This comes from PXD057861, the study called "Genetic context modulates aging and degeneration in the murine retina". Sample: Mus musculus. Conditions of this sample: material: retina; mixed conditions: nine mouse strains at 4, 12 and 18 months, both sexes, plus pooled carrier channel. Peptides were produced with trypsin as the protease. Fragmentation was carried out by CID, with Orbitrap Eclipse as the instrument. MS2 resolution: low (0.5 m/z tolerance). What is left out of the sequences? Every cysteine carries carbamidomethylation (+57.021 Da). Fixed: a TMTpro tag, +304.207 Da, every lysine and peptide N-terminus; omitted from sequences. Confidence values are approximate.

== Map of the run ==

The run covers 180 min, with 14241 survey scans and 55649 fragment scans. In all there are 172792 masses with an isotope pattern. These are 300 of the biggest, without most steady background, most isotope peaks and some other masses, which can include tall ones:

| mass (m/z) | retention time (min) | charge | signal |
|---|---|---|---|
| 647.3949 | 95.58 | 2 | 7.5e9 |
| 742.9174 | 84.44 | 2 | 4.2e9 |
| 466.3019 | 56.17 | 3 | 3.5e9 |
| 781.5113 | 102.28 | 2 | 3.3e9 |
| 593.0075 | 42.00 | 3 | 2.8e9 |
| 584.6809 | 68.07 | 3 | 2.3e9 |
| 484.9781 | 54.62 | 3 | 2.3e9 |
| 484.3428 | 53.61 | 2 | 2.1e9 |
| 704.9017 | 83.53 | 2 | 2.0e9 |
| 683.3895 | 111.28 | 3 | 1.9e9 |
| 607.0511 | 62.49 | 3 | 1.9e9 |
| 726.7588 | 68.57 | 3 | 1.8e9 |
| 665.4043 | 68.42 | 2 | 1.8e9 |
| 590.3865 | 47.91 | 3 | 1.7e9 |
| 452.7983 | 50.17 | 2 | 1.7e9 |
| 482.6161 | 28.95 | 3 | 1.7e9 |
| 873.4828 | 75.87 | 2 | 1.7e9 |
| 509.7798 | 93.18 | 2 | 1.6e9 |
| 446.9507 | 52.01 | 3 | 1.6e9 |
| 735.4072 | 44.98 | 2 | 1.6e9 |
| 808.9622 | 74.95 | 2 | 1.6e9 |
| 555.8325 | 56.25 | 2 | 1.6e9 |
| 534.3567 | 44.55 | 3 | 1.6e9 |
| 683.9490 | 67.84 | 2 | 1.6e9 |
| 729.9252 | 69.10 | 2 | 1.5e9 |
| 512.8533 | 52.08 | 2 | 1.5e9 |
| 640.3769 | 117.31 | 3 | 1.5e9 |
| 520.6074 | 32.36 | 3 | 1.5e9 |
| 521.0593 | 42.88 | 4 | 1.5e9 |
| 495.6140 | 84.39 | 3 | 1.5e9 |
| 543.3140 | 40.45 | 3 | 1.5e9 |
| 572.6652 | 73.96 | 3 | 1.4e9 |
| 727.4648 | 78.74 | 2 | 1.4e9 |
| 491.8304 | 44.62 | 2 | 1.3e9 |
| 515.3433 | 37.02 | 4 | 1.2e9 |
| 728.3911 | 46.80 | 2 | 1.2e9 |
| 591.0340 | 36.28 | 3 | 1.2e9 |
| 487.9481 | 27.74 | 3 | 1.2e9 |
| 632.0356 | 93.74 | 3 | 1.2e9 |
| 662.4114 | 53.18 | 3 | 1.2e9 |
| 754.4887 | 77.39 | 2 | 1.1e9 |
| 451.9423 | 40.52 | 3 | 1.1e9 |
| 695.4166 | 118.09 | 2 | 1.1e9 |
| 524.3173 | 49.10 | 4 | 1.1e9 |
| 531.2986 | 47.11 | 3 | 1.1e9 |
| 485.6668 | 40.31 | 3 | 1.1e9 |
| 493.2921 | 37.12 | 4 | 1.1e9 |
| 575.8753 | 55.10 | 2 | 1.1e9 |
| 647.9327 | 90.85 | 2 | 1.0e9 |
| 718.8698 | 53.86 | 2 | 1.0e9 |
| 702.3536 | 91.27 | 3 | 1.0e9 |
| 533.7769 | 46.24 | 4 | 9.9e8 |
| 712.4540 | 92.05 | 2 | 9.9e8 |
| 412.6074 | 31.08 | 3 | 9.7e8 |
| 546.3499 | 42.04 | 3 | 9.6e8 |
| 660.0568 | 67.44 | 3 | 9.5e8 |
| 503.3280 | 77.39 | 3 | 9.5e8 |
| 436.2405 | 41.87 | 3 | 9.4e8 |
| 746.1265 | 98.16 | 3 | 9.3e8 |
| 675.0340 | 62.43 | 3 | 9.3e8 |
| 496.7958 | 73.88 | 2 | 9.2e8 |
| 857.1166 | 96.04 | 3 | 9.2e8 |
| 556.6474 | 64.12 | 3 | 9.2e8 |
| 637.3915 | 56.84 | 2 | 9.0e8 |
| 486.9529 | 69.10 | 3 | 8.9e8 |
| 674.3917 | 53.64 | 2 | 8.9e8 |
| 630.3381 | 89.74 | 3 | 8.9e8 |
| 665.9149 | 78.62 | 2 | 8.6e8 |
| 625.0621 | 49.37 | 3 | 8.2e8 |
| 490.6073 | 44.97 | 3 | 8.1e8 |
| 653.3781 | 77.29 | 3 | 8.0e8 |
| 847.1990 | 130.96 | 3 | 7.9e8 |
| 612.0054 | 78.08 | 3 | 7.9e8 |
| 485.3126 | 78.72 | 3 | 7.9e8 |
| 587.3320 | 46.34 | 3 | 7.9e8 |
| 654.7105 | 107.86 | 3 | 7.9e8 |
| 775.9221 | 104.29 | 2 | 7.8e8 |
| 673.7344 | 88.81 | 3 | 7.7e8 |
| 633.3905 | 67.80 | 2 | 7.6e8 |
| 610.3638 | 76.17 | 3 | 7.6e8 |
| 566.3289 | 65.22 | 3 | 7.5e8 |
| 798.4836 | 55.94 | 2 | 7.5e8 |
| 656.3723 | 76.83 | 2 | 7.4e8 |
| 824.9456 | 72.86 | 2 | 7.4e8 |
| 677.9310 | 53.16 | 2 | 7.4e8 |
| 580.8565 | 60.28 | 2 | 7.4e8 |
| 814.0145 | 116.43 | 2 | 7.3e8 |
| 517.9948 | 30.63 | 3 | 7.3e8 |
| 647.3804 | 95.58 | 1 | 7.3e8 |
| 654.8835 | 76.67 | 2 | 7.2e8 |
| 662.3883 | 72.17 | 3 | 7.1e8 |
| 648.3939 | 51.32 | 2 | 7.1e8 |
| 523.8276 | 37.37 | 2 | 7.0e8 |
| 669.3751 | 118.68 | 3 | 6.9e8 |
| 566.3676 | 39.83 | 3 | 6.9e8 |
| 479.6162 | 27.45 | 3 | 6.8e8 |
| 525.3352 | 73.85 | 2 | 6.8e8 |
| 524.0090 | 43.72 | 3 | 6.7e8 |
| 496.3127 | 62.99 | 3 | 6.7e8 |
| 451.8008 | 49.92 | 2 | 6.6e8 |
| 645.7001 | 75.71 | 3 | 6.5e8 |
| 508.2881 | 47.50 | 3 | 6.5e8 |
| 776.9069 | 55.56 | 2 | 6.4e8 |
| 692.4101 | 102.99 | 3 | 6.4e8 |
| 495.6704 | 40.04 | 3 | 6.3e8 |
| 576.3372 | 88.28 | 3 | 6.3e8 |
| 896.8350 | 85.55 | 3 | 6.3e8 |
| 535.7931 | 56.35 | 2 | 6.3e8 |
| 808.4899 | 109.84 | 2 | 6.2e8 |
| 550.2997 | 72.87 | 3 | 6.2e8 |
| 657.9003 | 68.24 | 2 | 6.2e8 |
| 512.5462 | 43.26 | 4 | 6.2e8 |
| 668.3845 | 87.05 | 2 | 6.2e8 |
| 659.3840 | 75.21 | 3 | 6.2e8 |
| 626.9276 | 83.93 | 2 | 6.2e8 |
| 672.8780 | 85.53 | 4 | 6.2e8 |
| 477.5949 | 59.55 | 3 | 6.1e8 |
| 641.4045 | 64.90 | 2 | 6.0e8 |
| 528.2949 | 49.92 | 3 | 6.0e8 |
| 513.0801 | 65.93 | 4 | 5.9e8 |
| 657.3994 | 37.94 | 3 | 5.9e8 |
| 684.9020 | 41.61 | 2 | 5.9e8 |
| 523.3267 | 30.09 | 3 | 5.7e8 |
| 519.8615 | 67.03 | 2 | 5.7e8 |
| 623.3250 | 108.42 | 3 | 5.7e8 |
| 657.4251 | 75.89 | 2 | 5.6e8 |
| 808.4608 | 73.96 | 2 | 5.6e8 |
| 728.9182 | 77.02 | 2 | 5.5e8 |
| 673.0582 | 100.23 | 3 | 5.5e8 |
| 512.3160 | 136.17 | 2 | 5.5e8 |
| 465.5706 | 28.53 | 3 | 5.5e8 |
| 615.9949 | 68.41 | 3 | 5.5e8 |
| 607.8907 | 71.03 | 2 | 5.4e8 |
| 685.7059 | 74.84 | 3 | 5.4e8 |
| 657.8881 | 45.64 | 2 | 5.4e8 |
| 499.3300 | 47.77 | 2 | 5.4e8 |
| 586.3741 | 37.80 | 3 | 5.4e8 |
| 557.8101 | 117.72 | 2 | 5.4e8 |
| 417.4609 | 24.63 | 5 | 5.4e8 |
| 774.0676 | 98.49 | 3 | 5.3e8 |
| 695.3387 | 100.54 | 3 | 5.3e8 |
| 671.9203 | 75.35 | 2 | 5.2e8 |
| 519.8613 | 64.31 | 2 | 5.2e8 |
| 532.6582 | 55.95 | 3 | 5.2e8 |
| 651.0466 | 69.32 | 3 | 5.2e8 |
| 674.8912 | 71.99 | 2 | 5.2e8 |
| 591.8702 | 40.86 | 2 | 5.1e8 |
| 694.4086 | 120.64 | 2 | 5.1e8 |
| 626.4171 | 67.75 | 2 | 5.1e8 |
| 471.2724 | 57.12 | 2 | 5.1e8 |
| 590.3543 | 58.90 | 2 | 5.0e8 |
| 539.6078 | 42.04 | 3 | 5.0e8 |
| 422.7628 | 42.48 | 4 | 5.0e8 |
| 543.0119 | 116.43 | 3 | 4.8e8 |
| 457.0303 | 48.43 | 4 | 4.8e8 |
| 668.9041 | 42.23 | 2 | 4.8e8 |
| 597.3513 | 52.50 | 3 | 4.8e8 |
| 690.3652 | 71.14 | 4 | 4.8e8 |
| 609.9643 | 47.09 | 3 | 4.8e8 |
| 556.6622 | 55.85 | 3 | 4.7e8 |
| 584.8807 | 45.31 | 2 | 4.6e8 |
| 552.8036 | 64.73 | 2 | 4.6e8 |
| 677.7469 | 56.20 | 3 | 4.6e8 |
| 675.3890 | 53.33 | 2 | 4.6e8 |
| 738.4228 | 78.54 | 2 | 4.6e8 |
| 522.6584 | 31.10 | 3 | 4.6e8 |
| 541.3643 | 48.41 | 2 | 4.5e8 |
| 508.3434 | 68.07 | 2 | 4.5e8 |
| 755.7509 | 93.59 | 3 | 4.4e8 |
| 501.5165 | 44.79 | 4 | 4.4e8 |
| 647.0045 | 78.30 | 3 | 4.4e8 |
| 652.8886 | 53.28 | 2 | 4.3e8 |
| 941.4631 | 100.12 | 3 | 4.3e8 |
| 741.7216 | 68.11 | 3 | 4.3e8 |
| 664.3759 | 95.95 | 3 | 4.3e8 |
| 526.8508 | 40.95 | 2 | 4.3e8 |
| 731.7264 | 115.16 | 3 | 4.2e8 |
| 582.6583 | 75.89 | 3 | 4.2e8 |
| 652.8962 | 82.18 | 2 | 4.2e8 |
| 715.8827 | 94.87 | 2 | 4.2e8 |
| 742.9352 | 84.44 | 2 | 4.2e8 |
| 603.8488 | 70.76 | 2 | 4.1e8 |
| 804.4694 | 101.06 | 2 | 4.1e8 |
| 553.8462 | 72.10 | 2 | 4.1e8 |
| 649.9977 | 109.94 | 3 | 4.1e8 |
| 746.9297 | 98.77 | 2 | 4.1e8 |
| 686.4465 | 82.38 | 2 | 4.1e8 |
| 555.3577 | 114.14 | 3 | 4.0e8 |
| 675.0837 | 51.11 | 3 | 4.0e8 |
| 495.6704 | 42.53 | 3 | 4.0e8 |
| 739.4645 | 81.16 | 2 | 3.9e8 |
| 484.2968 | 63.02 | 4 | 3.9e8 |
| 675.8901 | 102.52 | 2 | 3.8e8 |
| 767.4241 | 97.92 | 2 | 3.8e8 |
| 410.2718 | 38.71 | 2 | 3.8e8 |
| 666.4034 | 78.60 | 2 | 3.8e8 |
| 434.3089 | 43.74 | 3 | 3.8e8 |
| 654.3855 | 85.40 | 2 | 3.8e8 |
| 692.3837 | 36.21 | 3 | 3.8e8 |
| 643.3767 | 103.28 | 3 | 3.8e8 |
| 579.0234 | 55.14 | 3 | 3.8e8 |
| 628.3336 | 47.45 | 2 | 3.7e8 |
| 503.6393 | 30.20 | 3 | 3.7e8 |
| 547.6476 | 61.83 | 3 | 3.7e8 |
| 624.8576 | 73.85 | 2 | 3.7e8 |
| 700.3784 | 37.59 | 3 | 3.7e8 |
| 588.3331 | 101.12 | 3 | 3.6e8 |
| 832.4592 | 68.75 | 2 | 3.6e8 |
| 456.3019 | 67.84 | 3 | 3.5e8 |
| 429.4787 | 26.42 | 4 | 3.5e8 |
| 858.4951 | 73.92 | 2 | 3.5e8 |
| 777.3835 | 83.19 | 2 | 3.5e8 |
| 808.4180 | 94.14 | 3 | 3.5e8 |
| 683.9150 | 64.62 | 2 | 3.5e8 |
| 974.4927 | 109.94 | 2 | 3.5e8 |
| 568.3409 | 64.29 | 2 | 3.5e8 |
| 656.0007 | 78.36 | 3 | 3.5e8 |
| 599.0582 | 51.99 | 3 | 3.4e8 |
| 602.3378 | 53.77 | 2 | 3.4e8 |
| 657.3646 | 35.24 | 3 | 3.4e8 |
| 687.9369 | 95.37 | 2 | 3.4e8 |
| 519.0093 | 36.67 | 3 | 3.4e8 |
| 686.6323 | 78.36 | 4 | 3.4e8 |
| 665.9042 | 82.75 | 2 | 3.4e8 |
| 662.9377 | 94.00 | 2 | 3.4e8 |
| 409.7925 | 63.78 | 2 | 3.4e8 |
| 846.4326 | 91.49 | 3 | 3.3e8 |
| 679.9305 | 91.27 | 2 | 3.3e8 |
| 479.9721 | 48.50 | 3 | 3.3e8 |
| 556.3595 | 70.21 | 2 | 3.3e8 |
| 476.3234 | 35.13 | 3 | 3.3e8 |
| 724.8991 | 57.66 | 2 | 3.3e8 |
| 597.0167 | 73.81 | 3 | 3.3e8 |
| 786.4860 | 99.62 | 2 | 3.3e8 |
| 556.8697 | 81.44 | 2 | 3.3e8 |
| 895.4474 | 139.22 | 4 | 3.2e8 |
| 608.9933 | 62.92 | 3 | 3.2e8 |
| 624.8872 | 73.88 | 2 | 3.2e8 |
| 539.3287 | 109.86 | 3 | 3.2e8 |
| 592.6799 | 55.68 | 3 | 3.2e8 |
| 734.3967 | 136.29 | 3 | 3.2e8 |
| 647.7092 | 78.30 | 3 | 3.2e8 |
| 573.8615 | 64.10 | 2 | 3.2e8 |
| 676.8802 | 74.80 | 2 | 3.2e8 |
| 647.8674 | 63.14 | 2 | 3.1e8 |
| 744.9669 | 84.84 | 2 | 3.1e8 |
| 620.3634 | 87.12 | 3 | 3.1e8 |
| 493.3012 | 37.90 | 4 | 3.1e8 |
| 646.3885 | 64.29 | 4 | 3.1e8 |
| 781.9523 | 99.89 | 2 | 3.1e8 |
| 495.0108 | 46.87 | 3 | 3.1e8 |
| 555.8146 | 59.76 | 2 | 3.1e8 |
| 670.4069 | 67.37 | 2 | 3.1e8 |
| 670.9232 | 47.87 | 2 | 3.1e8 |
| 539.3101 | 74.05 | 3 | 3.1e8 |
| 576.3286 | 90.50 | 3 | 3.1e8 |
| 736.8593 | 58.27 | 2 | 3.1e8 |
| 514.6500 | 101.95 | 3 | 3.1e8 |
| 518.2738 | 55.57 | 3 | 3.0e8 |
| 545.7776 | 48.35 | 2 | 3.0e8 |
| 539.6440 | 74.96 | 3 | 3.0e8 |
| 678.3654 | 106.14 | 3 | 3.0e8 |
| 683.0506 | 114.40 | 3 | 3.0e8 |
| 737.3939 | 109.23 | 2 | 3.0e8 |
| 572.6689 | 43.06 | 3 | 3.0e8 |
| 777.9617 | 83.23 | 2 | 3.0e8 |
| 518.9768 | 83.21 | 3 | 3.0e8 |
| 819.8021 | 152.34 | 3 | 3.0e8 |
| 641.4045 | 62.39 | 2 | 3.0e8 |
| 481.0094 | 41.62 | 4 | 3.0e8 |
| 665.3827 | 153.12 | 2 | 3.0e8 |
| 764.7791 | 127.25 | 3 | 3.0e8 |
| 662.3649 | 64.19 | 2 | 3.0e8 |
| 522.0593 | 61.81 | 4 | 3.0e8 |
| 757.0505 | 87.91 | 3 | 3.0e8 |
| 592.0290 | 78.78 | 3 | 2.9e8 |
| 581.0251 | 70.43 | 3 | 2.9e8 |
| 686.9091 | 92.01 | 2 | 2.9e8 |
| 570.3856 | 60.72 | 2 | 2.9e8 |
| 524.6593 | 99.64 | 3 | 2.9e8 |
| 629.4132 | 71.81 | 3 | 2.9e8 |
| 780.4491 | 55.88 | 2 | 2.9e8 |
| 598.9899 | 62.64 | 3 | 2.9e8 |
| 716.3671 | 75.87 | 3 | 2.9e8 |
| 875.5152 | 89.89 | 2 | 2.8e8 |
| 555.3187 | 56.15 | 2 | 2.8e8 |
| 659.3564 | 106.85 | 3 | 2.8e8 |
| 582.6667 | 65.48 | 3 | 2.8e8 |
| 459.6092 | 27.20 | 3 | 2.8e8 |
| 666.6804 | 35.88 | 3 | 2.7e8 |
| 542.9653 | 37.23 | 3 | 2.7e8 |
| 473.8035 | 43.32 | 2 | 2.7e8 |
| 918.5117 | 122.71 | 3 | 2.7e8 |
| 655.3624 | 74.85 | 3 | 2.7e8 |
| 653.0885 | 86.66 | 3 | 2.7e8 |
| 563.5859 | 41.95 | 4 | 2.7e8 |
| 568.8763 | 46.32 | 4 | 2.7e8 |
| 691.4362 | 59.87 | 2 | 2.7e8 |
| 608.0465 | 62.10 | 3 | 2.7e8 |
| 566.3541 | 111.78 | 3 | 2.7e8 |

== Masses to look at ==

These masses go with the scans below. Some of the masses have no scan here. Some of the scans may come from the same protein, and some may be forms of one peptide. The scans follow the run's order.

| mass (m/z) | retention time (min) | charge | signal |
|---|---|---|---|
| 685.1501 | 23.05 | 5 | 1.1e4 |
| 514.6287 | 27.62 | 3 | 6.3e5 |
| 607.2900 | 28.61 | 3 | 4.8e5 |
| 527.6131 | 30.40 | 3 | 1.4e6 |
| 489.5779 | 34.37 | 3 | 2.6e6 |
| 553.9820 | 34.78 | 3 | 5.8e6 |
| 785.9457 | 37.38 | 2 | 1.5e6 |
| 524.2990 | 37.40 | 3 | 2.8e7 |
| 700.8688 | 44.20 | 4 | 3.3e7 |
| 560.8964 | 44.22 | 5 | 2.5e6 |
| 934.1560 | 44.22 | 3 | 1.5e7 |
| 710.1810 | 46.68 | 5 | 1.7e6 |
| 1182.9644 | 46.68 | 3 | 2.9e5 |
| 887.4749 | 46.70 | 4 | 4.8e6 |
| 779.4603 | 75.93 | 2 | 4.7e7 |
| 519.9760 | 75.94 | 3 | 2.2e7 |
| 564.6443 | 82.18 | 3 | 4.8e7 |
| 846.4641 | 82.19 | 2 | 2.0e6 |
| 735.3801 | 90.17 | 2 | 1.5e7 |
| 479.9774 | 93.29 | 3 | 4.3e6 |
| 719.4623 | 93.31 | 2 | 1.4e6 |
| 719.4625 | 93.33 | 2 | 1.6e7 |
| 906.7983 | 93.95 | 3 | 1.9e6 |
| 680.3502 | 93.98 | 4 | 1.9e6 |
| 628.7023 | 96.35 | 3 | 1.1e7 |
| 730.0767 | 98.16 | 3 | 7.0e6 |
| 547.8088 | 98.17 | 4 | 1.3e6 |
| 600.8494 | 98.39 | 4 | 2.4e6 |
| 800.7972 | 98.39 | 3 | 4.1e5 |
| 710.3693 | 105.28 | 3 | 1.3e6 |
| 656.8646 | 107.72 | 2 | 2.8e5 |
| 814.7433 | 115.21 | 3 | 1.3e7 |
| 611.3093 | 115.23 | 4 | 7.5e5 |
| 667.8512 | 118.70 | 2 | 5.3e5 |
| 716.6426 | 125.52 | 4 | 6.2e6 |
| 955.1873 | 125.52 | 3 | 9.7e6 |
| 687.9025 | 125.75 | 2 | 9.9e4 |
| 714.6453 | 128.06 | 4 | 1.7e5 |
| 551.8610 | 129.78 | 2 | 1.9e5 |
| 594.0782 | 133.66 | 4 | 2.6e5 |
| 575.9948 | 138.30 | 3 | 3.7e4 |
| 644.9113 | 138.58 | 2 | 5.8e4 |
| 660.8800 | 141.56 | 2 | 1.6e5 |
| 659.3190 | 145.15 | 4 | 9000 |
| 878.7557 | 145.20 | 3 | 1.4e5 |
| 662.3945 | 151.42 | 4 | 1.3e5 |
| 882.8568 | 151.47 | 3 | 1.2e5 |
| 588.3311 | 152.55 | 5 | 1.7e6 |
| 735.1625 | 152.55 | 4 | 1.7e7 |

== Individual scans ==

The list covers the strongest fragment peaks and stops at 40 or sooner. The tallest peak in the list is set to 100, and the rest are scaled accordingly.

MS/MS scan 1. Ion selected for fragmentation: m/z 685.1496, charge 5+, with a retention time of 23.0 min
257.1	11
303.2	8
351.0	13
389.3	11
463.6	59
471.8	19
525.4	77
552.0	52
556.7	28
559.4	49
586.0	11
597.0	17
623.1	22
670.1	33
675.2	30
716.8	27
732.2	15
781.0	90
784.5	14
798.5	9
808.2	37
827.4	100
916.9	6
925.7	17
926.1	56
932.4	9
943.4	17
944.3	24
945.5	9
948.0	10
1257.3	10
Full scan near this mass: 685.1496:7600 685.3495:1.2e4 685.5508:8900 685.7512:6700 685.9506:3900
Identified fragments: no ion series assigned
Proposed peptides: no reliable match

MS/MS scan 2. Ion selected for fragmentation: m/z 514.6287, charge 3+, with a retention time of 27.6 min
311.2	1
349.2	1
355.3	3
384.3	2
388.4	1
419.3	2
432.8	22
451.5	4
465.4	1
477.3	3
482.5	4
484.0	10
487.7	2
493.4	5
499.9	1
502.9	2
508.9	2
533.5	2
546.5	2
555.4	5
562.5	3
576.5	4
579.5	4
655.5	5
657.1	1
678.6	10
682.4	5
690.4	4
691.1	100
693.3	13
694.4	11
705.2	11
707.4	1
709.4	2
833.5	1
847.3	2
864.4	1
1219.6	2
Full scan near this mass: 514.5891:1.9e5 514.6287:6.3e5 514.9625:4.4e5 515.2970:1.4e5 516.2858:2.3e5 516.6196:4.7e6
Identified fragments: 451.5: y1+; 579.5: y2+; 678.6: y3+; 432.8: b4++; 482.5: b5++; 562.5: y2-NH3+
Proposed peptides:
1) CRQDVQK (very high)

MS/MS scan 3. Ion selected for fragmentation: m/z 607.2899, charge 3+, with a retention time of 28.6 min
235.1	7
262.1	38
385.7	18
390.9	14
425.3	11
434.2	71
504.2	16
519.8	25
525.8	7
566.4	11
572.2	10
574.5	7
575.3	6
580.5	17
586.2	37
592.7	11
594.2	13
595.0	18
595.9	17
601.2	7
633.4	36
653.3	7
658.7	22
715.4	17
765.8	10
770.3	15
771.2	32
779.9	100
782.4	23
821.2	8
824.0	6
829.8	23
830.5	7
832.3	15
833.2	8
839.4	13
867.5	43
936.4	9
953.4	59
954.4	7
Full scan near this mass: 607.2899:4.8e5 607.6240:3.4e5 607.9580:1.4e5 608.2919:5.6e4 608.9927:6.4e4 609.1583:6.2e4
Identified fragments: 262.1: y2+; 504.2: y4+; 633.4: y5+; 770.3: y6+; 385.7: y6++; 867.5: y7+; 434.2: y7++; 519.8: y9++; 566.4: b2+; 653.3: b3+; 782.4: b4+; 839.4: b5+; 953.4: b6+; 525.8: b7++; 594.2: b8++; 658.7: b9++; 715.4: b10++; 779.9: b11++; 425.3: y7-H2O++; 954.4: b6+ iso1
Proposed peptides:
1) CTSEGNPHELESR (very high)

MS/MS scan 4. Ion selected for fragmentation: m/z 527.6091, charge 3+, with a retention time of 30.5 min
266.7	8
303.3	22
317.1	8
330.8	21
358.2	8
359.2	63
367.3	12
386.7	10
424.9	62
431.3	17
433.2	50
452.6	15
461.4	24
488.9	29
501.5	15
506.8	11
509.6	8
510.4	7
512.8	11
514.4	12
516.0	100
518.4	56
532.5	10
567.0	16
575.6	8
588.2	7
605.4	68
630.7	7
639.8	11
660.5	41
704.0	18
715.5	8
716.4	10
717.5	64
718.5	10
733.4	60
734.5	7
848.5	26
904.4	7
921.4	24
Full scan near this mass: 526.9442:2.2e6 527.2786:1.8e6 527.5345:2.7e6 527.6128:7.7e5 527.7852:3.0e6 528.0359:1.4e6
Identified fragments: 303.3: y2+; 431.3: y3+; 518.4: y4+; 605.4: y5+; 733.4: y6+; 367.3: y6++; 921.4: y8+; 461.4: y8++; 266.7: b2++; 660.5: b3+; 717.5: b4+; 848.5: b5+; 424.9: b5++; 488.9: b6++; 639.8: b9++; 704.0: b10++; 588.2: y5-NH3+; 715.5: y6-H2O+; 716.4: y6-NH3+; 358.2: y6-H2O++; 904.4: y8-NH3+; 514.4: b2-H2O+; 567.0: b8-H2O++; 630.7: b9-H2O++; 433.2: y7++ or b1+; 532.5: b7++ or b2+; 718.5: b4+ iso1; 734.5: y6+ iso1
Proposed peptides:
1) QVQGMQSSQQR (very high)

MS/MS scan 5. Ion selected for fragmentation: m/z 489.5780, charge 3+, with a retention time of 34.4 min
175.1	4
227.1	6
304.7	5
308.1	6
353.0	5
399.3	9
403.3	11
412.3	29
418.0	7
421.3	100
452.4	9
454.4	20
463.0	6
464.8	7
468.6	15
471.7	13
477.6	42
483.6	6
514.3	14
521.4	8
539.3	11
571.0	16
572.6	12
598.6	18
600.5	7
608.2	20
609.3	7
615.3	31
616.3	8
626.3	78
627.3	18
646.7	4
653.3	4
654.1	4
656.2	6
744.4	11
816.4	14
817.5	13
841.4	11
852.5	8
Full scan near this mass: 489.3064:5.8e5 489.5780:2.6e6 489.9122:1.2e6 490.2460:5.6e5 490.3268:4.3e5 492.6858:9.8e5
Identified fragments: 175.1: y1+; 399.3: y3+; 514.3: y4+; 615.3: y5+; 308.1: y5++; 744.4: y6+; 841.4: y7+; 421.3: y7++; 464.8: y8++; 452.4: b1+; 539.3: b2+; 626.3: b3+; 852.5: b5+; 477.6: b6++; 412.3: y7-H2O++; 521.4: b2-H2O+; 418.0: b5-H2O++; 468.6: b6-H2O++; 616.3: y5+ iso1; 627.3: b3+ iso1
Proposed peptides:
1) FSSPETDSHR (very high)

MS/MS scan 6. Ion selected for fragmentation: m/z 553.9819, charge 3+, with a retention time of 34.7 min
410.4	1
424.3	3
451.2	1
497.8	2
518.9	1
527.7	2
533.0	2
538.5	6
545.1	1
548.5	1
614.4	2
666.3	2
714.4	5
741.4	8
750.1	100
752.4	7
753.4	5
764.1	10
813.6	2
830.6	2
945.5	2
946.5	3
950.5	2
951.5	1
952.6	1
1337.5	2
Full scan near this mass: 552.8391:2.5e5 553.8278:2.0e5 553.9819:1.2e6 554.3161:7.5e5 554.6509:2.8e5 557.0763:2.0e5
Identified fragments: 538.5: y2+; 813.6: y4+; 424.3: b4++; 830.6: b4-NH3+
Proposed peptides:
1) REQEFQSK (high)

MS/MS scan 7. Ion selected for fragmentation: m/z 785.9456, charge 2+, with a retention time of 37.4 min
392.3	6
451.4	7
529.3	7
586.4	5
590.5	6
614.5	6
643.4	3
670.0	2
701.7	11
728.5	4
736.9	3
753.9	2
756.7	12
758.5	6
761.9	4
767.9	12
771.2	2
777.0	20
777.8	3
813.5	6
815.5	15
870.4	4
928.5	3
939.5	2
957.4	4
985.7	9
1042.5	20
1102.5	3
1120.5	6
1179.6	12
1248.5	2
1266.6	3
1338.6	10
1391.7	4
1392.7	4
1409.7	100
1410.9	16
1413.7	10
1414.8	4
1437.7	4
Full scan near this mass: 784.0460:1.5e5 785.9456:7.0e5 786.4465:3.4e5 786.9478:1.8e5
Identified fragments: 451.4: y1+; 614.5: y2+; 701.7: y3+; 758.5: y4+; 815.5: y5+; 928.5: y6+; 985.7: y7+; 1042.5: y8+; 1179.6: y9+; 590.5: y9++; 392.3: b1+; 529.3: b2+; 586.4: b3+; 643.4: b4+; 756.7: b5+; 813.5: b6+; 870.4: b7+; 957.4: b8+; 1120.5: b9+; 939.5: b8-H2O+; 1102.5: b9-H2O+; 728.5: a5+; 777.0: parent-H2O++
Proposed peptides:
1) SHGGLGGSYK (very high)

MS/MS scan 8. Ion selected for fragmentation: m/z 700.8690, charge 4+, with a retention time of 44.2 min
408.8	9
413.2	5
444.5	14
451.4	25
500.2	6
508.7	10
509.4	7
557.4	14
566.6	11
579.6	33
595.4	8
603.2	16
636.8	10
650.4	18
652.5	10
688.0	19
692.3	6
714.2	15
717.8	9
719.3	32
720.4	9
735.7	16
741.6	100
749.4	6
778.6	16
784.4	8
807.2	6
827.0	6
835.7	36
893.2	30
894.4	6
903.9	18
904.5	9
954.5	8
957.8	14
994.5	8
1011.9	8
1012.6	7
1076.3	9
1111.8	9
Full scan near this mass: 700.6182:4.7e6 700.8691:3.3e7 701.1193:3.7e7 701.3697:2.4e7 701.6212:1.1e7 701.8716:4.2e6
Identified fragments: 451.4: y1+; 579.6: y2+; 650.4: y3+; 778.6: y4+; 994.5: y6+; 714.2: y7++; 749.4: y8++; 807.2: y9++; 835.7: y10++; 893.2: y11++; 957.8: y12++; 719.3: b4+; 408.8: b5++; 444.5: b6++; 652.5: b10++; 688.0: b11++; 903.9: b12++; 954.5: b13++; 1011.9: b14++; 1076.3: b15++; 1111.8: b16++; 720.4: b4+ iso1
Proposed peptides:
1) DANNPAEN(+0.98)GDAKTDQAQK (high)

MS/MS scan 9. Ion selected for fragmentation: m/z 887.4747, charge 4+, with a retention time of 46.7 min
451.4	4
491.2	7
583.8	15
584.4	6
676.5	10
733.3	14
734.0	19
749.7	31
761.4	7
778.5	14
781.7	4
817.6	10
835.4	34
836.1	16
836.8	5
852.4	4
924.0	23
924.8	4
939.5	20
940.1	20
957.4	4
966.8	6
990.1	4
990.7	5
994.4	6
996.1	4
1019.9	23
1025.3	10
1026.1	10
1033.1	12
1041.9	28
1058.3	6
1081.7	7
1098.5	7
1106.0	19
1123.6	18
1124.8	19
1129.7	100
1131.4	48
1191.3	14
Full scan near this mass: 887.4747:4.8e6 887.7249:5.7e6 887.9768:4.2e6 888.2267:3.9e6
Relative to scan 8, the neutral mass is about 746.42 Da heavier. Shared peaks include scan 8's y1+, y4+, y6+, y8++, y10++ and y12++. Moved by the same mass, divided by the ion's charge: scan 8's b6++ to 817.6 (b11++ here), b10++ to 1025.3 (b15++ here).
Identified fragments: 451.4: y1+; 778.5: y4+; 994.4: y6+; 749.7: y8++; 835.4: y10++; 957.4: y12++; 1041.9: y14++; 1098.5: y15++; 1191.3: y17++; 996.1: y20+++; 1019.9: y21+++; 491.2: b2+; 583.8: b6++; 676.5: b8++; 817.6: b11++; 939.5: b13++; 1025.3: b15++; 924.0: b19+++; 761.4: y4-NH3+
Proposed peptides:
1) ADAGKDANNPAEN(+0.98)GDAKTDQAQK (high)

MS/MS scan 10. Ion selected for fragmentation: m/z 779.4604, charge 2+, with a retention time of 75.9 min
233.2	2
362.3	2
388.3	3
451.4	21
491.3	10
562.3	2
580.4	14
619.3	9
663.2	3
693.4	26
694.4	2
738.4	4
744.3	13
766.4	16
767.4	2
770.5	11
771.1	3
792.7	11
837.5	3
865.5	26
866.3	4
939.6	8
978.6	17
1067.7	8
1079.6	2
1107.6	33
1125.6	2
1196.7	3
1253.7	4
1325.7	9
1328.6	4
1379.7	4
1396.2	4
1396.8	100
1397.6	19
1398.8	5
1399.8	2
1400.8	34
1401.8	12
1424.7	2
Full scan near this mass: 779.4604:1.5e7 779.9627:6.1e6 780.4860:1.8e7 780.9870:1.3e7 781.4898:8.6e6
Identified fragments: 451.4: y1+; 580.4: y2+; 693.4: y3+; 792.7: y4+; 939.6: y5+; 1067.7: y6+; 1196.7: y7+; 362.3: b1+; 491.3: b2+; 619.3: b3+; 766.4: b4+; 865.5: b5+; 978.6: b6+; 1107.6: b7+; 562.3: y2-H2O+; 738.4: a4+; 837.5: a5+; 1079.6: a7+; 770.5: parent-H2O++; 694.4: y3+ iso1; 767.4: b4+ iso1; 866.3: b5+ iso1
Proposed peptides:
1) GEQFVLEK (very high)

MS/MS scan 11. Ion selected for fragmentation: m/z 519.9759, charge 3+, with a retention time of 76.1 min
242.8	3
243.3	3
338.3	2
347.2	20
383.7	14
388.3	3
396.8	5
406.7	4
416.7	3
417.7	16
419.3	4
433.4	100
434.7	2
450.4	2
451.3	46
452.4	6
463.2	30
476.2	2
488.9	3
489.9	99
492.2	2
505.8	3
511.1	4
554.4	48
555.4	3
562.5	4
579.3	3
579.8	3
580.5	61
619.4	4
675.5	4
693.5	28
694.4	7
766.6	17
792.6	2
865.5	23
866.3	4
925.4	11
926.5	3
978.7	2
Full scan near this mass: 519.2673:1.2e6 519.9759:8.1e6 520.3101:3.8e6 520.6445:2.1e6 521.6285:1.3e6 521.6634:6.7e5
Same neutral mass as scan 10, at another charge and at about the same time. Shared peaks include scan 10's b3+, b4+, b5+, b6+, y1+, y2+, y3+ and y4+.
Identified fragments: 451.3: y1+; 580.5: y2+; 693.5: y3+; 347.2: y3++; 792.6: y4+; 396.8: y4++; 619.4: b3+; 766.6: b4+; 383.7: b4++; 865.5: b5+; 978.7: b6+; 489.9: b6++; 554.4: b7++; 675.5: y3-H2O+; 463.2: a2+; 433.4: b5++ or y1-H2O+; 452.4: y1+ iso1; 694.4: y3+ iso1; 866.3: b5+ iso1
Proposed peptides:
1) GEQFVLEK (very high)

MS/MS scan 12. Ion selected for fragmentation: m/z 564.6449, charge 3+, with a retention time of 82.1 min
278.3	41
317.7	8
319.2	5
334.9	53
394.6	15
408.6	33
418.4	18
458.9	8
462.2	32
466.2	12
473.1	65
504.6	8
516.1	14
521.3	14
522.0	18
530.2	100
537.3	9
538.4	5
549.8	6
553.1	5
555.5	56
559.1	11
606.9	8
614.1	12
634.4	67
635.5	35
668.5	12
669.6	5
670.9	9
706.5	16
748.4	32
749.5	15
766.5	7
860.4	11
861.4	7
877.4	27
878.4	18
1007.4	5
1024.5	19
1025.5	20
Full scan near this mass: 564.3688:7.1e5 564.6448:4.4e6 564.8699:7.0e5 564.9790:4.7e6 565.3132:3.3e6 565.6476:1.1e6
Identified fragments: 319.2: y3+; 466.2: y4+; 537.3: y5+; 634.4: y6+; 317.7: y6++; 748.4: y7+; 877.4: y8+; 1024.5: y9+; 418.4: b1+; 555.5: b2+; 278.3: b2++; 668.5: b3+; 334.9: b3++; 408.6: b4++; 473.1: b5++; 530.2: b6++; 614.1: b8++; 1007.4: y9-NH3+; 521.3: b6-NH3++ or b6-H2O++; 635.5: y6+ iso1; 669.6: b3+ iso1; 749.5: y7+ iso1; 878.4: y8+ iso1
Proposed peptides:
1) LHLFENPAFSGR (very high)

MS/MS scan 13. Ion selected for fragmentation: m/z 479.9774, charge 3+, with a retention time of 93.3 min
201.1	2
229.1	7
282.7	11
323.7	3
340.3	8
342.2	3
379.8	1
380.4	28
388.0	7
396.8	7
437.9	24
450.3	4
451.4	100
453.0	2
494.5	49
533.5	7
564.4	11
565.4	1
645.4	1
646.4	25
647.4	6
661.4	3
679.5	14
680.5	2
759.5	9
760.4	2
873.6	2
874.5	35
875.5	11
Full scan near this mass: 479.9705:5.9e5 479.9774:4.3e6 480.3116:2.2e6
Identified fragments: 451.4: y1+; 564.4: y2+; 282.7: y2++; 679.5: y3+; 340.3: y3++; 396.8: y4++; 533.5: b2+; 646.4: b3+; 759.5: b4+; 380.4: b4++; 874.5: b5+; 437.9: b5++; 494.5: b6++; 661.4: y3-H2O+; 565.4: y2+ iso1; 647.4: b3+ iso1; 680.5: y3+ iso1; 760.4: b4+ iso1; 875.5: b5+ iso1
Proposed peptides:
1) EVLLDIK (very high)

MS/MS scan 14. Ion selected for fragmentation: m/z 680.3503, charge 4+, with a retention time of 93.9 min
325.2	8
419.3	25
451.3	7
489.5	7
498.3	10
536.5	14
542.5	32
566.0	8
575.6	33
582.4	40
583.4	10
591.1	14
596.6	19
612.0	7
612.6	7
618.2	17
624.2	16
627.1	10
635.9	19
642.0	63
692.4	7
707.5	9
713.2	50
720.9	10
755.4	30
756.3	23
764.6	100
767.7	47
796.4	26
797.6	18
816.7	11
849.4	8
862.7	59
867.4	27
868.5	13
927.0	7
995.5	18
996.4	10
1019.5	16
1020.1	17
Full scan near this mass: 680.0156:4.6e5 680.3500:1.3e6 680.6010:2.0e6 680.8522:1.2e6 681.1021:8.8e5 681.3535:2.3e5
Identified fragments: 419.3: y3+; 582.4: y4+; 796.4: y6+; 867.4: y7+; 995.5: y8+; 498.3: y8++; 596.6: y10++; 635.9: b9++; 692.4: b10++; 720.9: b11++; 764.6: b12++; 862.7: b14++; 1019.5: b17++; 849.4: y7-H2O+; 755.4: b12-H2O++; 583.4: y4+ iso1; 868.5: y7+ iso1; 996.4: y8+ iso1
Proposed peptides:
1) LDDGHLNNSLGSPVQADVYFPR (very high)

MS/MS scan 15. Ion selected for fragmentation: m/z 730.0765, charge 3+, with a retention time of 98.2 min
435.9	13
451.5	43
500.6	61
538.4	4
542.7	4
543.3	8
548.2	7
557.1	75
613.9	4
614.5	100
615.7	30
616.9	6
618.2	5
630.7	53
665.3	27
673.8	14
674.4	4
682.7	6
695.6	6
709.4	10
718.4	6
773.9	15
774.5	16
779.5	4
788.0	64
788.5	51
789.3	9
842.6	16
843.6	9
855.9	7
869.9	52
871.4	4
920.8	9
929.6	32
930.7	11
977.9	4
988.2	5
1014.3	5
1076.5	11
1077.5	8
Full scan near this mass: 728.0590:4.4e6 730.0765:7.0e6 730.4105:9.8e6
Identified fragments: 451.5: y1+; 614.5: y2+; 842.6: y4+; 929.6: y5+; 1076.5: y6+; 435.9: b5++; 500.6: b6++; 557.1: b7++; 630.7: b8++; 673.8: b9++; 788.0: b11++; 869.9: b12++; 709.4: y3-H2O+; 665.3: b9-H2O++; 615.7: y2+ iso1; 843.6: y4+ iso1; 930.7: y5+ iso1; 1077.5: y6+ iso1
Proposed peptides:
1) LISHDELFSDIYK (very high)

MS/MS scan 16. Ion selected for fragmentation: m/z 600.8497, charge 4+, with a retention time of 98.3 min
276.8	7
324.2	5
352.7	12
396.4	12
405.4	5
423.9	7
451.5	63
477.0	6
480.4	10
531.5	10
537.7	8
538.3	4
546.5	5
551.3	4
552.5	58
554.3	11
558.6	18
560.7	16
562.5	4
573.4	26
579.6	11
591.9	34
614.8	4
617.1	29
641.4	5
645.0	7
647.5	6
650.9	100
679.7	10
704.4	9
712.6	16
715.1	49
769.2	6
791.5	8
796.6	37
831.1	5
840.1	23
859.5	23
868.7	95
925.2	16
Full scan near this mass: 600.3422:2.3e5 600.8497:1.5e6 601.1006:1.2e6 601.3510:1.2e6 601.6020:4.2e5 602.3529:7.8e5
Identified fragments: 451.5: y1+; 552.5: y2+; 276.8: y2++; 546.5: b2+; 423.9: b4++; 480.4: b5++; 614.8: b8++; 679.7: b9++; 715.1: b10++; 796.6: b11++; 840.1: b12++; 868.7: b13++; 925.2: b14++; 647.5: y3-H2O+; 704.4: y4-H2O+; 791.5: y5-H2O+; 712.6: y11-H2O++; 831.1: b12-H2O++; 859.5: b13-H2O++
Proposed peptides:
1) QLYHLGVIEAYSGLTK (very high)

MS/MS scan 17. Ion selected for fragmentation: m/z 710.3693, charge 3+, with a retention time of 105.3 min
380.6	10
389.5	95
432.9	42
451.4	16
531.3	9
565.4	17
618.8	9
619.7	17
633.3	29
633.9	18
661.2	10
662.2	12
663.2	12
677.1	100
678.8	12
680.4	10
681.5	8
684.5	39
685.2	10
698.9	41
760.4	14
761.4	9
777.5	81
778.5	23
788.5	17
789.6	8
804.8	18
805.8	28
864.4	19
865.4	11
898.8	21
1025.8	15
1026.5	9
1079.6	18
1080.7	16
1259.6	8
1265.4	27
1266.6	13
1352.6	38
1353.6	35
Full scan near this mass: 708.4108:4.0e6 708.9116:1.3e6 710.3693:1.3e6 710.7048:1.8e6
Identified fragments: 451.4: y1+; 565.4: y2+; 680.4: y3+; 777.5: y4+; 389.5: y4++; 864.4: y5+; 432.9: y5++; 1079.6: b6+; 633.3: b7++; 1352.6: b8+; 677.1: b8++; 760.4: y4-NH3+; 531.3: b2+ or b6-H2O++; 778.5: y4+ iso1; 865.4: y5+ iso1; 1353.6: b8+ iso1
Proposed peptides:
1) IIWSCDWSPDNK (very high)

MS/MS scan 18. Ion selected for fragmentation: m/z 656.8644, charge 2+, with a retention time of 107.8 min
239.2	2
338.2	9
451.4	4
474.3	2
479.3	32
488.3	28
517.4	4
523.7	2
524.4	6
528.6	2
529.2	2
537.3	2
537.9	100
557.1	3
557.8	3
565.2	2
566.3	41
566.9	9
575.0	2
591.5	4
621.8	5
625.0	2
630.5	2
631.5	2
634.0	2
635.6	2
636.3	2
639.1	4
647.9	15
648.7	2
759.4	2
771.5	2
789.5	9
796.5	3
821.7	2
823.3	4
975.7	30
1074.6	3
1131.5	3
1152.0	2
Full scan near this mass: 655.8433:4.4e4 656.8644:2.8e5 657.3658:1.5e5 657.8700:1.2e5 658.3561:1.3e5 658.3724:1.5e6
Identified fragments: 239.2: y2+; 338.2: y3+; 524.4: y4+; 796.5: y7+; 517.4: b2+; 789.5: b5+; 975.7: b6+; 1074.6: b7+; 1131.5: b8+; 771.5: b5-H2O+; 647.9: parent-H2O++
Proposed peptides:
1) VINGTWVGY (very high)

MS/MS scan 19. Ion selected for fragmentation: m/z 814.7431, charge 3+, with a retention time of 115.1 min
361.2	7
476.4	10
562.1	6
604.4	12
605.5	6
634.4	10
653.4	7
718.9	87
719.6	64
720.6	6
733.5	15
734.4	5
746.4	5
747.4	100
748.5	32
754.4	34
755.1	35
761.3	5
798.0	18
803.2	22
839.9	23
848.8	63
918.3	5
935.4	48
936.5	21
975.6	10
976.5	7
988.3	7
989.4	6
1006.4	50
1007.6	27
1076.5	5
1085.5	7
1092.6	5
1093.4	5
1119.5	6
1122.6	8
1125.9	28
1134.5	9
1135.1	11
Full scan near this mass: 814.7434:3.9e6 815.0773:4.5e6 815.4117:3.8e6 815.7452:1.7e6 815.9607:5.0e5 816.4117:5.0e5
Identified fragments: 361.2: y3+; 476.4: y4+; 604.4: y5+; 733.5: y6+; 935.4: y8+; 1006.4: y9+; 1119.5: y10+; 848.8: y15++; 634.4: b3+; 747.4: b4+; 975.6: b6+; 1122.6: b7+; 718.9: b10++; 754.4: b11++; 798.0: b12++; 1134.5: b18++; 653.4: b9-H2O++; 839.9: y15-NH3++ or y15-H2O++; 605.5: y5+ iso1; 748.5: b4+ iso1; 936.5: y8+ iso1; 976.5: b6+ iso1; 1007.6: y9+ iso1
Proposed peptides:
1) SEIIPMFSNLASDEQDSVR (very high)

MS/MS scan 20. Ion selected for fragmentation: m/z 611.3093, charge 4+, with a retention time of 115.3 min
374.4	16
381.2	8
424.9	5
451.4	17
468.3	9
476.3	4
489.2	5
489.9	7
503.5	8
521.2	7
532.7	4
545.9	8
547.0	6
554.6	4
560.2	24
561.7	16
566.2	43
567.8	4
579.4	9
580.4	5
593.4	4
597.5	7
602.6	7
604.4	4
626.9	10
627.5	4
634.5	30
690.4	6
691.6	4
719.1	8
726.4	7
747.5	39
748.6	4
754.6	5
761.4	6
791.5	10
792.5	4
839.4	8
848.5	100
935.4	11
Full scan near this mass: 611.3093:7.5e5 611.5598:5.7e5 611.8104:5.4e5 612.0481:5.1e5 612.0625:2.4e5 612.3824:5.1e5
Same neutral mass as scan 19, at another charge and at about the same time. The peaks in common include that scan's b3+, b4+, b10++, b11++, y4+, y5+ and y8+.
Identified fragments: 476.3: y4+; 604.4: y5+; 935.4: y8+; 468.3: y8++; 560.2: y10++; 521.2: b2+; 634.5: b3+; 747.5: b4+; 374.4: b4++; 719.1: b10++; 754.6: b11++; 839.4: y15-H2O++; 848.5: y7+ or y15++; 748.6: b4+ iso1
Proposed peptides:
1) SEIIPMFSNLASDEQDSVR (very high)

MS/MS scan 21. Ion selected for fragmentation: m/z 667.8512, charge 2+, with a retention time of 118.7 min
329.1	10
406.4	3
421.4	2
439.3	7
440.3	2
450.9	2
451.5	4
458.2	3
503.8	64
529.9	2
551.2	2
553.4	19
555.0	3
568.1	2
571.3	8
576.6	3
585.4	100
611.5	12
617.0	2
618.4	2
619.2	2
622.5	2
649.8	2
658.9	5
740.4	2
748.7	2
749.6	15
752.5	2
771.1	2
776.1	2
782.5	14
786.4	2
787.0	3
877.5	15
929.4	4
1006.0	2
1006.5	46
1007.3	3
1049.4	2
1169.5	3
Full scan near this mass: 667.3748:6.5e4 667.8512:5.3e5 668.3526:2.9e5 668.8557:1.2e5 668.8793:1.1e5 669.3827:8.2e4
Identified fragments: 329.1: y2+; 458.2: y3+; 782.5: y6+; 929.4: y7+; 406.4: b1+; 553.4: b2+; 749.6: b4+; 877.5: b5+; 1006.5: b6+; 1169.5: b7+; 622.5: a3+; 658.9: parent-H2O++
Proposed peptides:
1) TFPVQEYF (very high)

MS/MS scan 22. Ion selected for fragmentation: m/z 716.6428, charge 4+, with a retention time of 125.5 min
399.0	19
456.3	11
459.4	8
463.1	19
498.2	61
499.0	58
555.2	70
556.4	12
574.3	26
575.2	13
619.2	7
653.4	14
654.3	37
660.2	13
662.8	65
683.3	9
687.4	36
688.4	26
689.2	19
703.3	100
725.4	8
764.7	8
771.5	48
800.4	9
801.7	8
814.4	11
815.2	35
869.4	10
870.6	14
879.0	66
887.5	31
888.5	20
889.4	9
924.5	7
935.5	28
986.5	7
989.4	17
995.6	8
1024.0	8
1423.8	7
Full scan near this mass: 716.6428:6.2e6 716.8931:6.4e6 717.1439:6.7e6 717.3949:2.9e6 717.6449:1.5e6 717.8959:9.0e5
Identified fragments: 459.4: y4+; 574.3: y5+; 687.4: y6+; 800.4: y7+; 887.5: y8+; 986.5: y9+; 814.4: y15++; 725.4: b4+; 399.0: b5++; 924.5: b6+; 463.1: b6++; 995.6: b7+; 989.4: b16++; 1423.8: y13-H2O+; 869.4: y8-H2O+ or y16-H2O++; 575.2: y5+ iso1; 888.5: y8+ iso1
Proposed peptides:
1) TATFAQALQSVPETQVSILDNGLR (high)

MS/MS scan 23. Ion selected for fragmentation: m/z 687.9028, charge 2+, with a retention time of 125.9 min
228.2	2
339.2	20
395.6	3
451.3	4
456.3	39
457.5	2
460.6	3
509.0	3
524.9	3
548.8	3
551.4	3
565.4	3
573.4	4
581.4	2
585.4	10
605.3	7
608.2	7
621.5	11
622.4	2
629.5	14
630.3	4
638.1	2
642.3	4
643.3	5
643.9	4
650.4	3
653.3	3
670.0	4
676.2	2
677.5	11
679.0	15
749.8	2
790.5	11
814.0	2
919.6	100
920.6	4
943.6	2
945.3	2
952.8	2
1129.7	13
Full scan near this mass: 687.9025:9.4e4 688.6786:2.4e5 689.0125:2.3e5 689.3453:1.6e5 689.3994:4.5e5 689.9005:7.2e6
Identified fragments: 456.3: y4+; 585.4: y5+; 677.5: b4+; 790.5: b5+; 919.6: b6+; 1129.7: b8+; 228.2: y2-H2O+; 679.0: parent-H2O++; 920.6: b6+ iso1
Proposed peptides:
1) AMAVLEPLQV (high)

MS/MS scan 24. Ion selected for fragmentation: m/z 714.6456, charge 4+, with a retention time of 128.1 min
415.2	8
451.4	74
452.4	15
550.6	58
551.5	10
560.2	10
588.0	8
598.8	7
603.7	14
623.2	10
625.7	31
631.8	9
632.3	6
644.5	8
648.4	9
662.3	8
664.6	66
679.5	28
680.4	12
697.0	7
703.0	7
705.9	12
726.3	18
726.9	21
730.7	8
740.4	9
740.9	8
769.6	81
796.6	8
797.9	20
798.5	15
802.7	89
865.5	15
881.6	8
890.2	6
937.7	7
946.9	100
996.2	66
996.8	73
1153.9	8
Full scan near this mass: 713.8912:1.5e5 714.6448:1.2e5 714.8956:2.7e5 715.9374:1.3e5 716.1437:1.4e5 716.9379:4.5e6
Identified fragments: 451.4: y1+; 550.6: y2+; 679.5: y3+; 865.5: y4+; 740.4: b11++; 797.9: b12++; 890.2: b14++; 946.9: b15++; 996.2: b16++; 937.7: b15-H2O++; 452.4: y1+ iso1; 551.5: y2+ iso1; 680.4: y3+ iso1
Proposed peptides:
1) IDGAVAPDHWLDPSIVWEVK (high)

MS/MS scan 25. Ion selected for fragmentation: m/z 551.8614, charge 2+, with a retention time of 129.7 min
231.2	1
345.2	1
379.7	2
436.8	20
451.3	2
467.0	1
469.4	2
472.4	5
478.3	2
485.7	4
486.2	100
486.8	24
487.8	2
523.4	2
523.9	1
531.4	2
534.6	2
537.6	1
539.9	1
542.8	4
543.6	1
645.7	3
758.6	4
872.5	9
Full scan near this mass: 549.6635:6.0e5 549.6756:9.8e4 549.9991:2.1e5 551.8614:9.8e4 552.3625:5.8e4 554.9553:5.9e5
Identified fragments: 231.2: y2+; 345.2: y3+; 531.4: b2+; 758.6: b4+; 872.5: b5+; 542.8: parent-H2O++
Proposed peptides:
1) LININVL (moderate)

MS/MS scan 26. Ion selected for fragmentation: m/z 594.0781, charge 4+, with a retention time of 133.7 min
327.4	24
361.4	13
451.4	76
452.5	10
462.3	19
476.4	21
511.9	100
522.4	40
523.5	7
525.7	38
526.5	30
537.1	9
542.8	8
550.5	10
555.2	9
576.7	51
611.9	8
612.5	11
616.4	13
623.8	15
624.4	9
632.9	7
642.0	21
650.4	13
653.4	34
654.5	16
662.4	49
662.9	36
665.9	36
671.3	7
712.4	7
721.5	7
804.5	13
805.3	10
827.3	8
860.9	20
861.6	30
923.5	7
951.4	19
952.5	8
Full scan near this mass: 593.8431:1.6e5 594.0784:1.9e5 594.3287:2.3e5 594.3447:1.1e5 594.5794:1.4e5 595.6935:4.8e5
Identified fragments: 451.4: y1+; 522.4: y2+; 653.4: y3+; 327.4: y3++; 611.9: y8++; 662.4: y9++; 712.4: y10++; 827.3: y12++; 537.1: b2+; 650.4: b3+; 721.5: b4+; 361.4: b4++; 951.4: b6+; 476.4: b6++; 576.7: b8++; 632.9: b9++; 804.5: b12++; 860.9: b13++; 623.8: b9-H2O++; 923.5: a6+; 452.5: y1+ iso1; 523.5: y2+ iso1; 654.5: y3+ iso1; 952.5: b6+ iso1
Proposed peptides:
1) MTLADDVTLDDLIMAK (very high)

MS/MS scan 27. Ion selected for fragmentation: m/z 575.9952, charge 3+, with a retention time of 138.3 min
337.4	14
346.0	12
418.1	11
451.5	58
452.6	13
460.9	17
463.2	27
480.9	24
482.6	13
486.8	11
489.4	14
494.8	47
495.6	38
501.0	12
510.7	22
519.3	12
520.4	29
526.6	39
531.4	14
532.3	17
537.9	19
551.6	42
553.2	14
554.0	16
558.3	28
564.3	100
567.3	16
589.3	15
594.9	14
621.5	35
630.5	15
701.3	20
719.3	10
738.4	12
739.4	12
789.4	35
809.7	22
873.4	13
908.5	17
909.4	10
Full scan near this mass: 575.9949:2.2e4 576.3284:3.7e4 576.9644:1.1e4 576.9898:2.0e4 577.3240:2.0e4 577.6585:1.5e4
Identified fragments: 738.4: y7+; 908.5: y9+; 418.1: b1+; 589.3: b3+; 494.8: b7++; 551.6: b8++; 594.9: b9++; 630.5: b10++; 621.5: b10-H2O++; 909.4: y9+ iso1
Proposed peptides:
1) LGNTQGIISAFSTI (high)

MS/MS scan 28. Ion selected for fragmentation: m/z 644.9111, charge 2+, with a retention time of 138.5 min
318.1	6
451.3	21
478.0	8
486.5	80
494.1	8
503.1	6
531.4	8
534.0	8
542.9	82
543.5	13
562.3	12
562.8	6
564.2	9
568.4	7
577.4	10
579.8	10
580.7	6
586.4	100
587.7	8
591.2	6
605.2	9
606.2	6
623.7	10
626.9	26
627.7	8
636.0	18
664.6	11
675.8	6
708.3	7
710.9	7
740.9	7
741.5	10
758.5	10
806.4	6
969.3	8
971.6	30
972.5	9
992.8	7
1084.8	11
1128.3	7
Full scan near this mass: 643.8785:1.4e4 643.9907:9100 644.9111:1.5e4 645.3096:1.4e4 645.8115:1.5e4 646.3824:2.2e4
Identified fragments: 318.1: y3+; 971.6: b6+; 1084.8: b7+; 741.5: b4-NH3+; 531.4: y5+ or b2+; 758.5: y7+ or b4+; 636.0: parent-H2O++; 972.5: b6+ iso1
Proposed peptides:
1) LININVLSV (moderate)

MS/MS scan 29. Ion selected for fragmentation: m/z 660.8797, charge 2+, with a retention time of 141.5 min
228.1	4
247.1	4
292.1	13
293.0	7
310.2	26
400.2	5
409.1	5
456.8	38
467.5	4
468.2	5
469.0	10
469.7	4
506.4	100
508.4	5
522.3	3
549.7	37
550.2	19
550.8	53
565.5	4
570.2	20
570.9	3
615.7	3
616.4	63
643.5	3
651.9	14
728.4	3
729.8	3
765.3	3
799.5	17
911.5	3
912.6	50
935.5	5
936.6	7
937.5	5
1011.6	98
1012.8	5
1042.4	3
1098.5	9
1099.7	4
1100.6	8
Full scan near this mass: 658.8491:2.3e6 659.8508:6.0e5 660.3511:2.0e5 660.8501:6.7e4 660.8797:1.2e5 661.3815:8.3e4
Identified fragments: 310.2: y2+; 409.1: y3+; 522.3: y4+; 565.5: b2+; 728.4: b3+; 799.5: b4+; 912.6: b5+; 1011.6: b6+; 292.1: y2-H2O+; 651.9: parent-H2O++; 1012.8: b6+ iso1
Proposed peptides:
1) IFYALVQY (very high)

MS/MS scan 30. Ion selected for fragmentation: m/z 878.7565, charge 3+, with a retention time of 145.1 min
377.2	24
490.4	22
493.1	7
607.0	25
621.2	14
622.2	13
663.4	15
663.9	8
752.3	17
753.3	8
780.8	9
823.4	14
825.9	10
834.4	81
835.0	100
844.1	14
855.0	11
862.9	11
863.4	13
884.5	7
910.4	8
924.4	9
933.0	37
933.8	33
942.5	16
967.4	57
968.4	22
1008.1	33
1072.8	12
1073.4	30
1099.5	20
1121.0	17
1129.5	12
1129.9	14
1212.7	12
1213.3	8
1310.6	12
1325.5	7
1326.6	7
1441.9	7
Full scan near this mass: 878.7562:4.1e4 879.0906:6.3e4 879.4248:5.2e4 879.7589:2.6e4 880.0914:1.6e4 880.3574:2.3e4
Identified fragments: 377.2: y3+; 490.4: y4+; 621.2: y5+; 752.3: y6+; 823.4: y7+; 910.4: y8+; 967.4: y9+; 825.9: y15++; 1099.5: b7+; 1212.7: b8+; 607.0: b8++; 1325.5: b9+; 663.4: b9++; 834.4: b12++; 863.4: b13++; 1073.4: b17++; 1129.9: b18++; 933.0: b15-H2O++; 753.3: y6+ iso1; 968.4: y9+ iso1; 1326.6: b9+ iso1
Proposed peptides:
1) GCFSDLDLIDNLGSAMMLSDR (very high)

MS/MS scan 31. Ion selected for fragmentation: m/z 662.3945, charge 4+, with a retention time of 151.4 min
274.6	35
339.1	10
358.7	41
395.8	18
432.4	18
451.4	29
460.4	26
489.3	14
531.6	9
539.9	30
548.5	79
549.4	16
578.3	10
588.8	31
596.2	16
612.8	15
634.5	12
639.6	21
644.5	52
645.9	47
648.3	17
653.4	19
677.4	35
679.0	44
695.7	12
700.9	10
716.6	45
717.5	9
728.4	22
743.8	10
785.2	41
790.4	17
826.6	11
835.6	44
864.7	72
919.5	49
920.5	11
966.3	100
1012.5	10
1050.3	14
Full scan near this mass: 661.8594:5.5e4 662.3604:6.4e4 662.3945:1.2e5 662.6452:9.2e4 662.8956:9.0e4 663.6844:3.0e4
Relative to scan 23, the neutral mass is about 1271.76 Da heavier. The peaks in common include that scan's b4+, b5+ and b6+.
Identified fragments: 451.4: y1+; 548.5: y2+; 274.6: y2++; 716.6: y4+; 358.7: y4++; 432.4: y5++; 539.9: y7++; 645.9: y9++; 695.7: y10++; 864.7: y13++; 578.3: b3+; 677.4: b4+; 790.4: b5+; 919.5: b6+; 679.0: b10++; 728.4: b11++; 785.2: b12++; 835.6: b13++; 966.3: b15++; 1050.3: b17++; 826.6: b13-H2O++; 489.3: b2-H2O+ or y6++; 549.4: y2+ iso1; 717.5: y4+ iso1; 920.5: b6+ iso1
Proposed peptides:
1) AMAVLEPLQVVITNFPAPK (very high)

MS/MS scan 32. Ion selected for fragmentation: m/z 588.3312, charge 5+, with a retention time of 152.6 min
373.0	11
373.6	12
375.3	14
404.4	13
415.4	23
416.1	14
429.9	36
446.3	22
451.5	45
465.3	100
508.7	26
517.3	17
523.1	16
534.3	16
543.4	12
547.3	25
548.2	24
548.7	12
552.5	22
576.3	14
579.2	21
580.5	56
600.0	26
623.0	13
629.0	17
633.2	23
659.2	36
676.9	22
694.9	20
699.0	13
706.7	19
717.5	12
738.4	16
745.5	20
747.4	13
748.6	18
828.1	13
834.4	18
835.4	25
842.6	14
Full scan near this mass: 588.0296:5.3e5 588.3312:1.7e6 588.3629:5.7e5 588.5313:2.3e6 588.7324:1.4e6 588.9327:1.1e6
Identified fragments: 451.5: y1+; 580.5: y2+; 404.4: b1+; 745.5: b4+; 429.9: b5++
Proposed peptides:
1) VVELLADIVQNSSLEDSQIEK (high)

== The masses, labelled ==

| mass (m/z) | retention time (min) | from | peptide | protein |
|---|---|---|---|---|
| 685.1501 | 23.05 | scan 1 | not assigned | - |
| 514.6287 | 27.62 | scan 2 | CRQDVQK | Pacsin1 |
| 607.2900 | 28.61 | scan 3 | CTSEGNPHELESR | Strn4 |
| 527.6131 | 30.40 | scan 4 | QVQGMQSSQQR | Atp6v1g2 |
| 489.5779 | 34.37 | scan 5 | FSSPETDSHR | Cpt1a |
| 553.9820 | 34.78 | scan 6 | REQEFQSK | Atp6v1g2 |
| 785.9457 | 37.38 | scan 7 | SHGGLGGSYK | Crybb3 |
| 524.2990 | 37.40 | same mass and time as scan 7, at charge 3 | SHGGLGGSYK | Crybb3 |
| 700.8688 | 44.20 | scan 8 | DANNPAEN(+0.98)GDAKTDQAQK | Hmgn2 |
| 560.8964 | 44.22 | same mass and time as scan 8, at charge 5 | DANNPAEN(+0.98)GDAKTDQAQK | Hmgn2 |
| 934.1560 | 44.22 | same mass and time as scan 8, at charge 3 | DANNPAEN(+0.98)GDAKTDQAQK | Hmgn2 |
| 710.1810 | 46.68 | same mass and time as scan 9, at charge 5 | ADAGKDANNPAEN(+0.98)GDAKTDQAQK | Hmgn2 |
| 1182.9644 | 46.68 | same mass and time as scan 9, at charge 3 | ADAGKDANNPAEN(+0.98)GDAKTDQAQK | Hmgn2 |
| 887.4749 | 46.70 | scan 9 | ADAGKDANNPAEN(+0.98)GDAKTDQAQK | Hmgn2 |
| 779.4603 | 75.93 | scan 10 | GEQFVLEK | Crybb3 |
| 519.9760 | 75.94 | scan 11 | GEQFVLEK | Crybb3 |
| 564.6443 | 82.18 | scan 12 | LHLFENPAFSGR | Crybb3 |
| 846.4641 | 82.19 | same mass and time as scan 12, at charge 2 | LHLFENPAFSGR | Crybb3 |
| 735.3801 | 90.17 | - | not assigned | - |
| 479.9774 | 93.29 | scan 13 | EVLLDIK | Pacsin1 (or a close relative) |
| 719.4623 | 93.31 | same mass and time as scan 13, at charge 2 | EVLLDIK | Pacsin1 (or a close relative) |
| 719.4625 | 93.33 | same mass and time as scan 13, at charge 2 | EVLLDIK | Pacsin1 (or a close relative) |
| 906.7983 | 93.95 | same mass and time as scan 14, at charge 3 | LDDGHLNNSLGSPVQADVYFPR | Lgalsl |
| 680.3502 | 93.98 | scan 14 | LDDGHLNNSLGSPVQADVYFPR | Lgalsl |
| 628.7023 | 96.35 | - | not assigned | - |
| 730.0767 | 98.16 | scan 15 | LISHDELFSDIYK | Tpt1 |
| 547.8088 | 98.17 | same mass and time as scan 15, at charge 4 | LISHDELFSDIYK | Tpt1 |
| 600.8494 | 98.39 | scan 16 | QLYHLGVIEAYSGLTK | Dhx9 |
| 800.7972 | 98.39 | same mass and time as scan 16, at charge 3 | QLYHLGVIEAYSGLTK | Dhx9 |
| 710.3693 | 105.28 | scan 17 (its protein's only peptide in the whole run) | IIWSCDWSPDNK | Elp2 (rests on one peptide) |
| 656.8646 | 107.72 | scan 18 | VINGTWVGY | Crybb3 |
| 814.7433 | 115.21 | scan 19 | SEIIPMFSNLASDEQDSVR | Ppp2r1a |
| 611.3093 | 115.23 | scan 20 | SEIIPMFSNLASDEQDSVR | Ppp2r1a |
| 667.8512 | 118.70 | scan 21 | TFPVQEYF | Dhx9 |
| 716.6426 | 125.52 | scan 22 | TATFAQALQSVPETQVSILDNGLR | Uqcrc1 |
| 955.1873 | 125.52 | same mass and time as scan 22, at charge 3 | TATFAQALQSVPETQVSILDNGLR | Uqcrc1 |
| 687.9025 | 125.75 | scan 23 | AMAVLEPLQV | Qars1 |
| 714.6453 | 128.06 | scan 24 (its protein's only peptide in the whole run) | IDGAVAPDHWLDPSIVWEVK | Lig1 (rests on one peptide) |
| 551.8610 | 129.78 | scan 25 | LININVL (uncertain) | Hsd17b12 (or a close relative), if the peptide is right |
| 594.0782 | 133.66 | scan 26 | MTLADDVTLDDLIMAK | Psmc1 |
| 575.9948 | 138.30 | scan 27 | LGNTQGIISAFSTI | Atp5po |
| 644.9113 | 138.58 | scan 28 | LININVLSV (uncertain) | Hsd17b12, if the peptide is right |
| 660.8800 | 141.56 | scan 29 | IFYALVQY | Ipo7 (or a close relative) |
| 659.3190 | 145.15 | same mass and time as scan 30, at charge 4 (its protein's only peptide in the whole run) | GCFSDLDLIDNLGSAMMLSDR | Nup85 (rests on one peptide) |
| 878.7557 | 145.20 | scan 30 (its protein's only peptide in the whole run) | GCFSDLDLIDNLGSAMMLSDR | Nup85 (rests on one peptide) |
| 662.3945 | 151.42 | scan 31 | AMAVLEPLQVVITNFPAPK | Qars1 |
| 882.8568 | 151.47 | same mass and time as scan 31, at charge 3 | AMAVLEPLQVVITNFPAPK | Qars1 |
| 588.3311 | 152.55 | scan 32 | VVELLADIVQNSSLEDSQIEK | Uqcrc1 |
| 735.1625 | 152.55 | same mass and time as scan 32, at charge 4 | VVELLADIVQNSSLEDSQIEK | Uqcrc1 |

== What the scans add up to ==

- Scans 2 and 13: 2 peptides of Protein kinase C and casein kinase substrate in neurons protein 1 (Pacsin1, Q61644). These scans cover residues 195-201 and 244-250 of its 441 residues. 1 of the peptides could also come from a close relative.
- Scans 4 and 6: 2 peptides of V-type proton ATPase subunit G 2 (Atp6v1g2, Q9WTT4). These scans cover residues 51-58 and 80-90 of its 118 residues.
- Scans 7, 10, 11, 12 and 18: 4 peptides of Beta-crystallin B3 (Crybb3, Q9JJU9). These scans cover residues 16-25, 76-83, 116-127 and 153-161 of its 211 residues.
- Scans 8 and 9: 2 peptides of Non-histone chromosomal protein HMG-17 (Hmgn2, P09602). These scans cover residues 60-82 of its 90 residues.
- Scans 16 and 21: 2 peptides of ATP-dependent RNA helicase A (Dhx9, O70133). These scans cover residues 251-266 and 569-576 of its 1380 residues.
- Scans 22 and 32: 2 peptides of Cytochrome b-c1 complex subunit 1, mitochondrial (Uqcrc1, Q9CZ13). These scans cover residues 35-58 and 143-163 of its 480 residues.
- Scans 23 and 31: 2 peptides of Glutamine--tRNA ligase (Qars1, Q8BML9). These scans cover residues 568-586 of its 775 residues.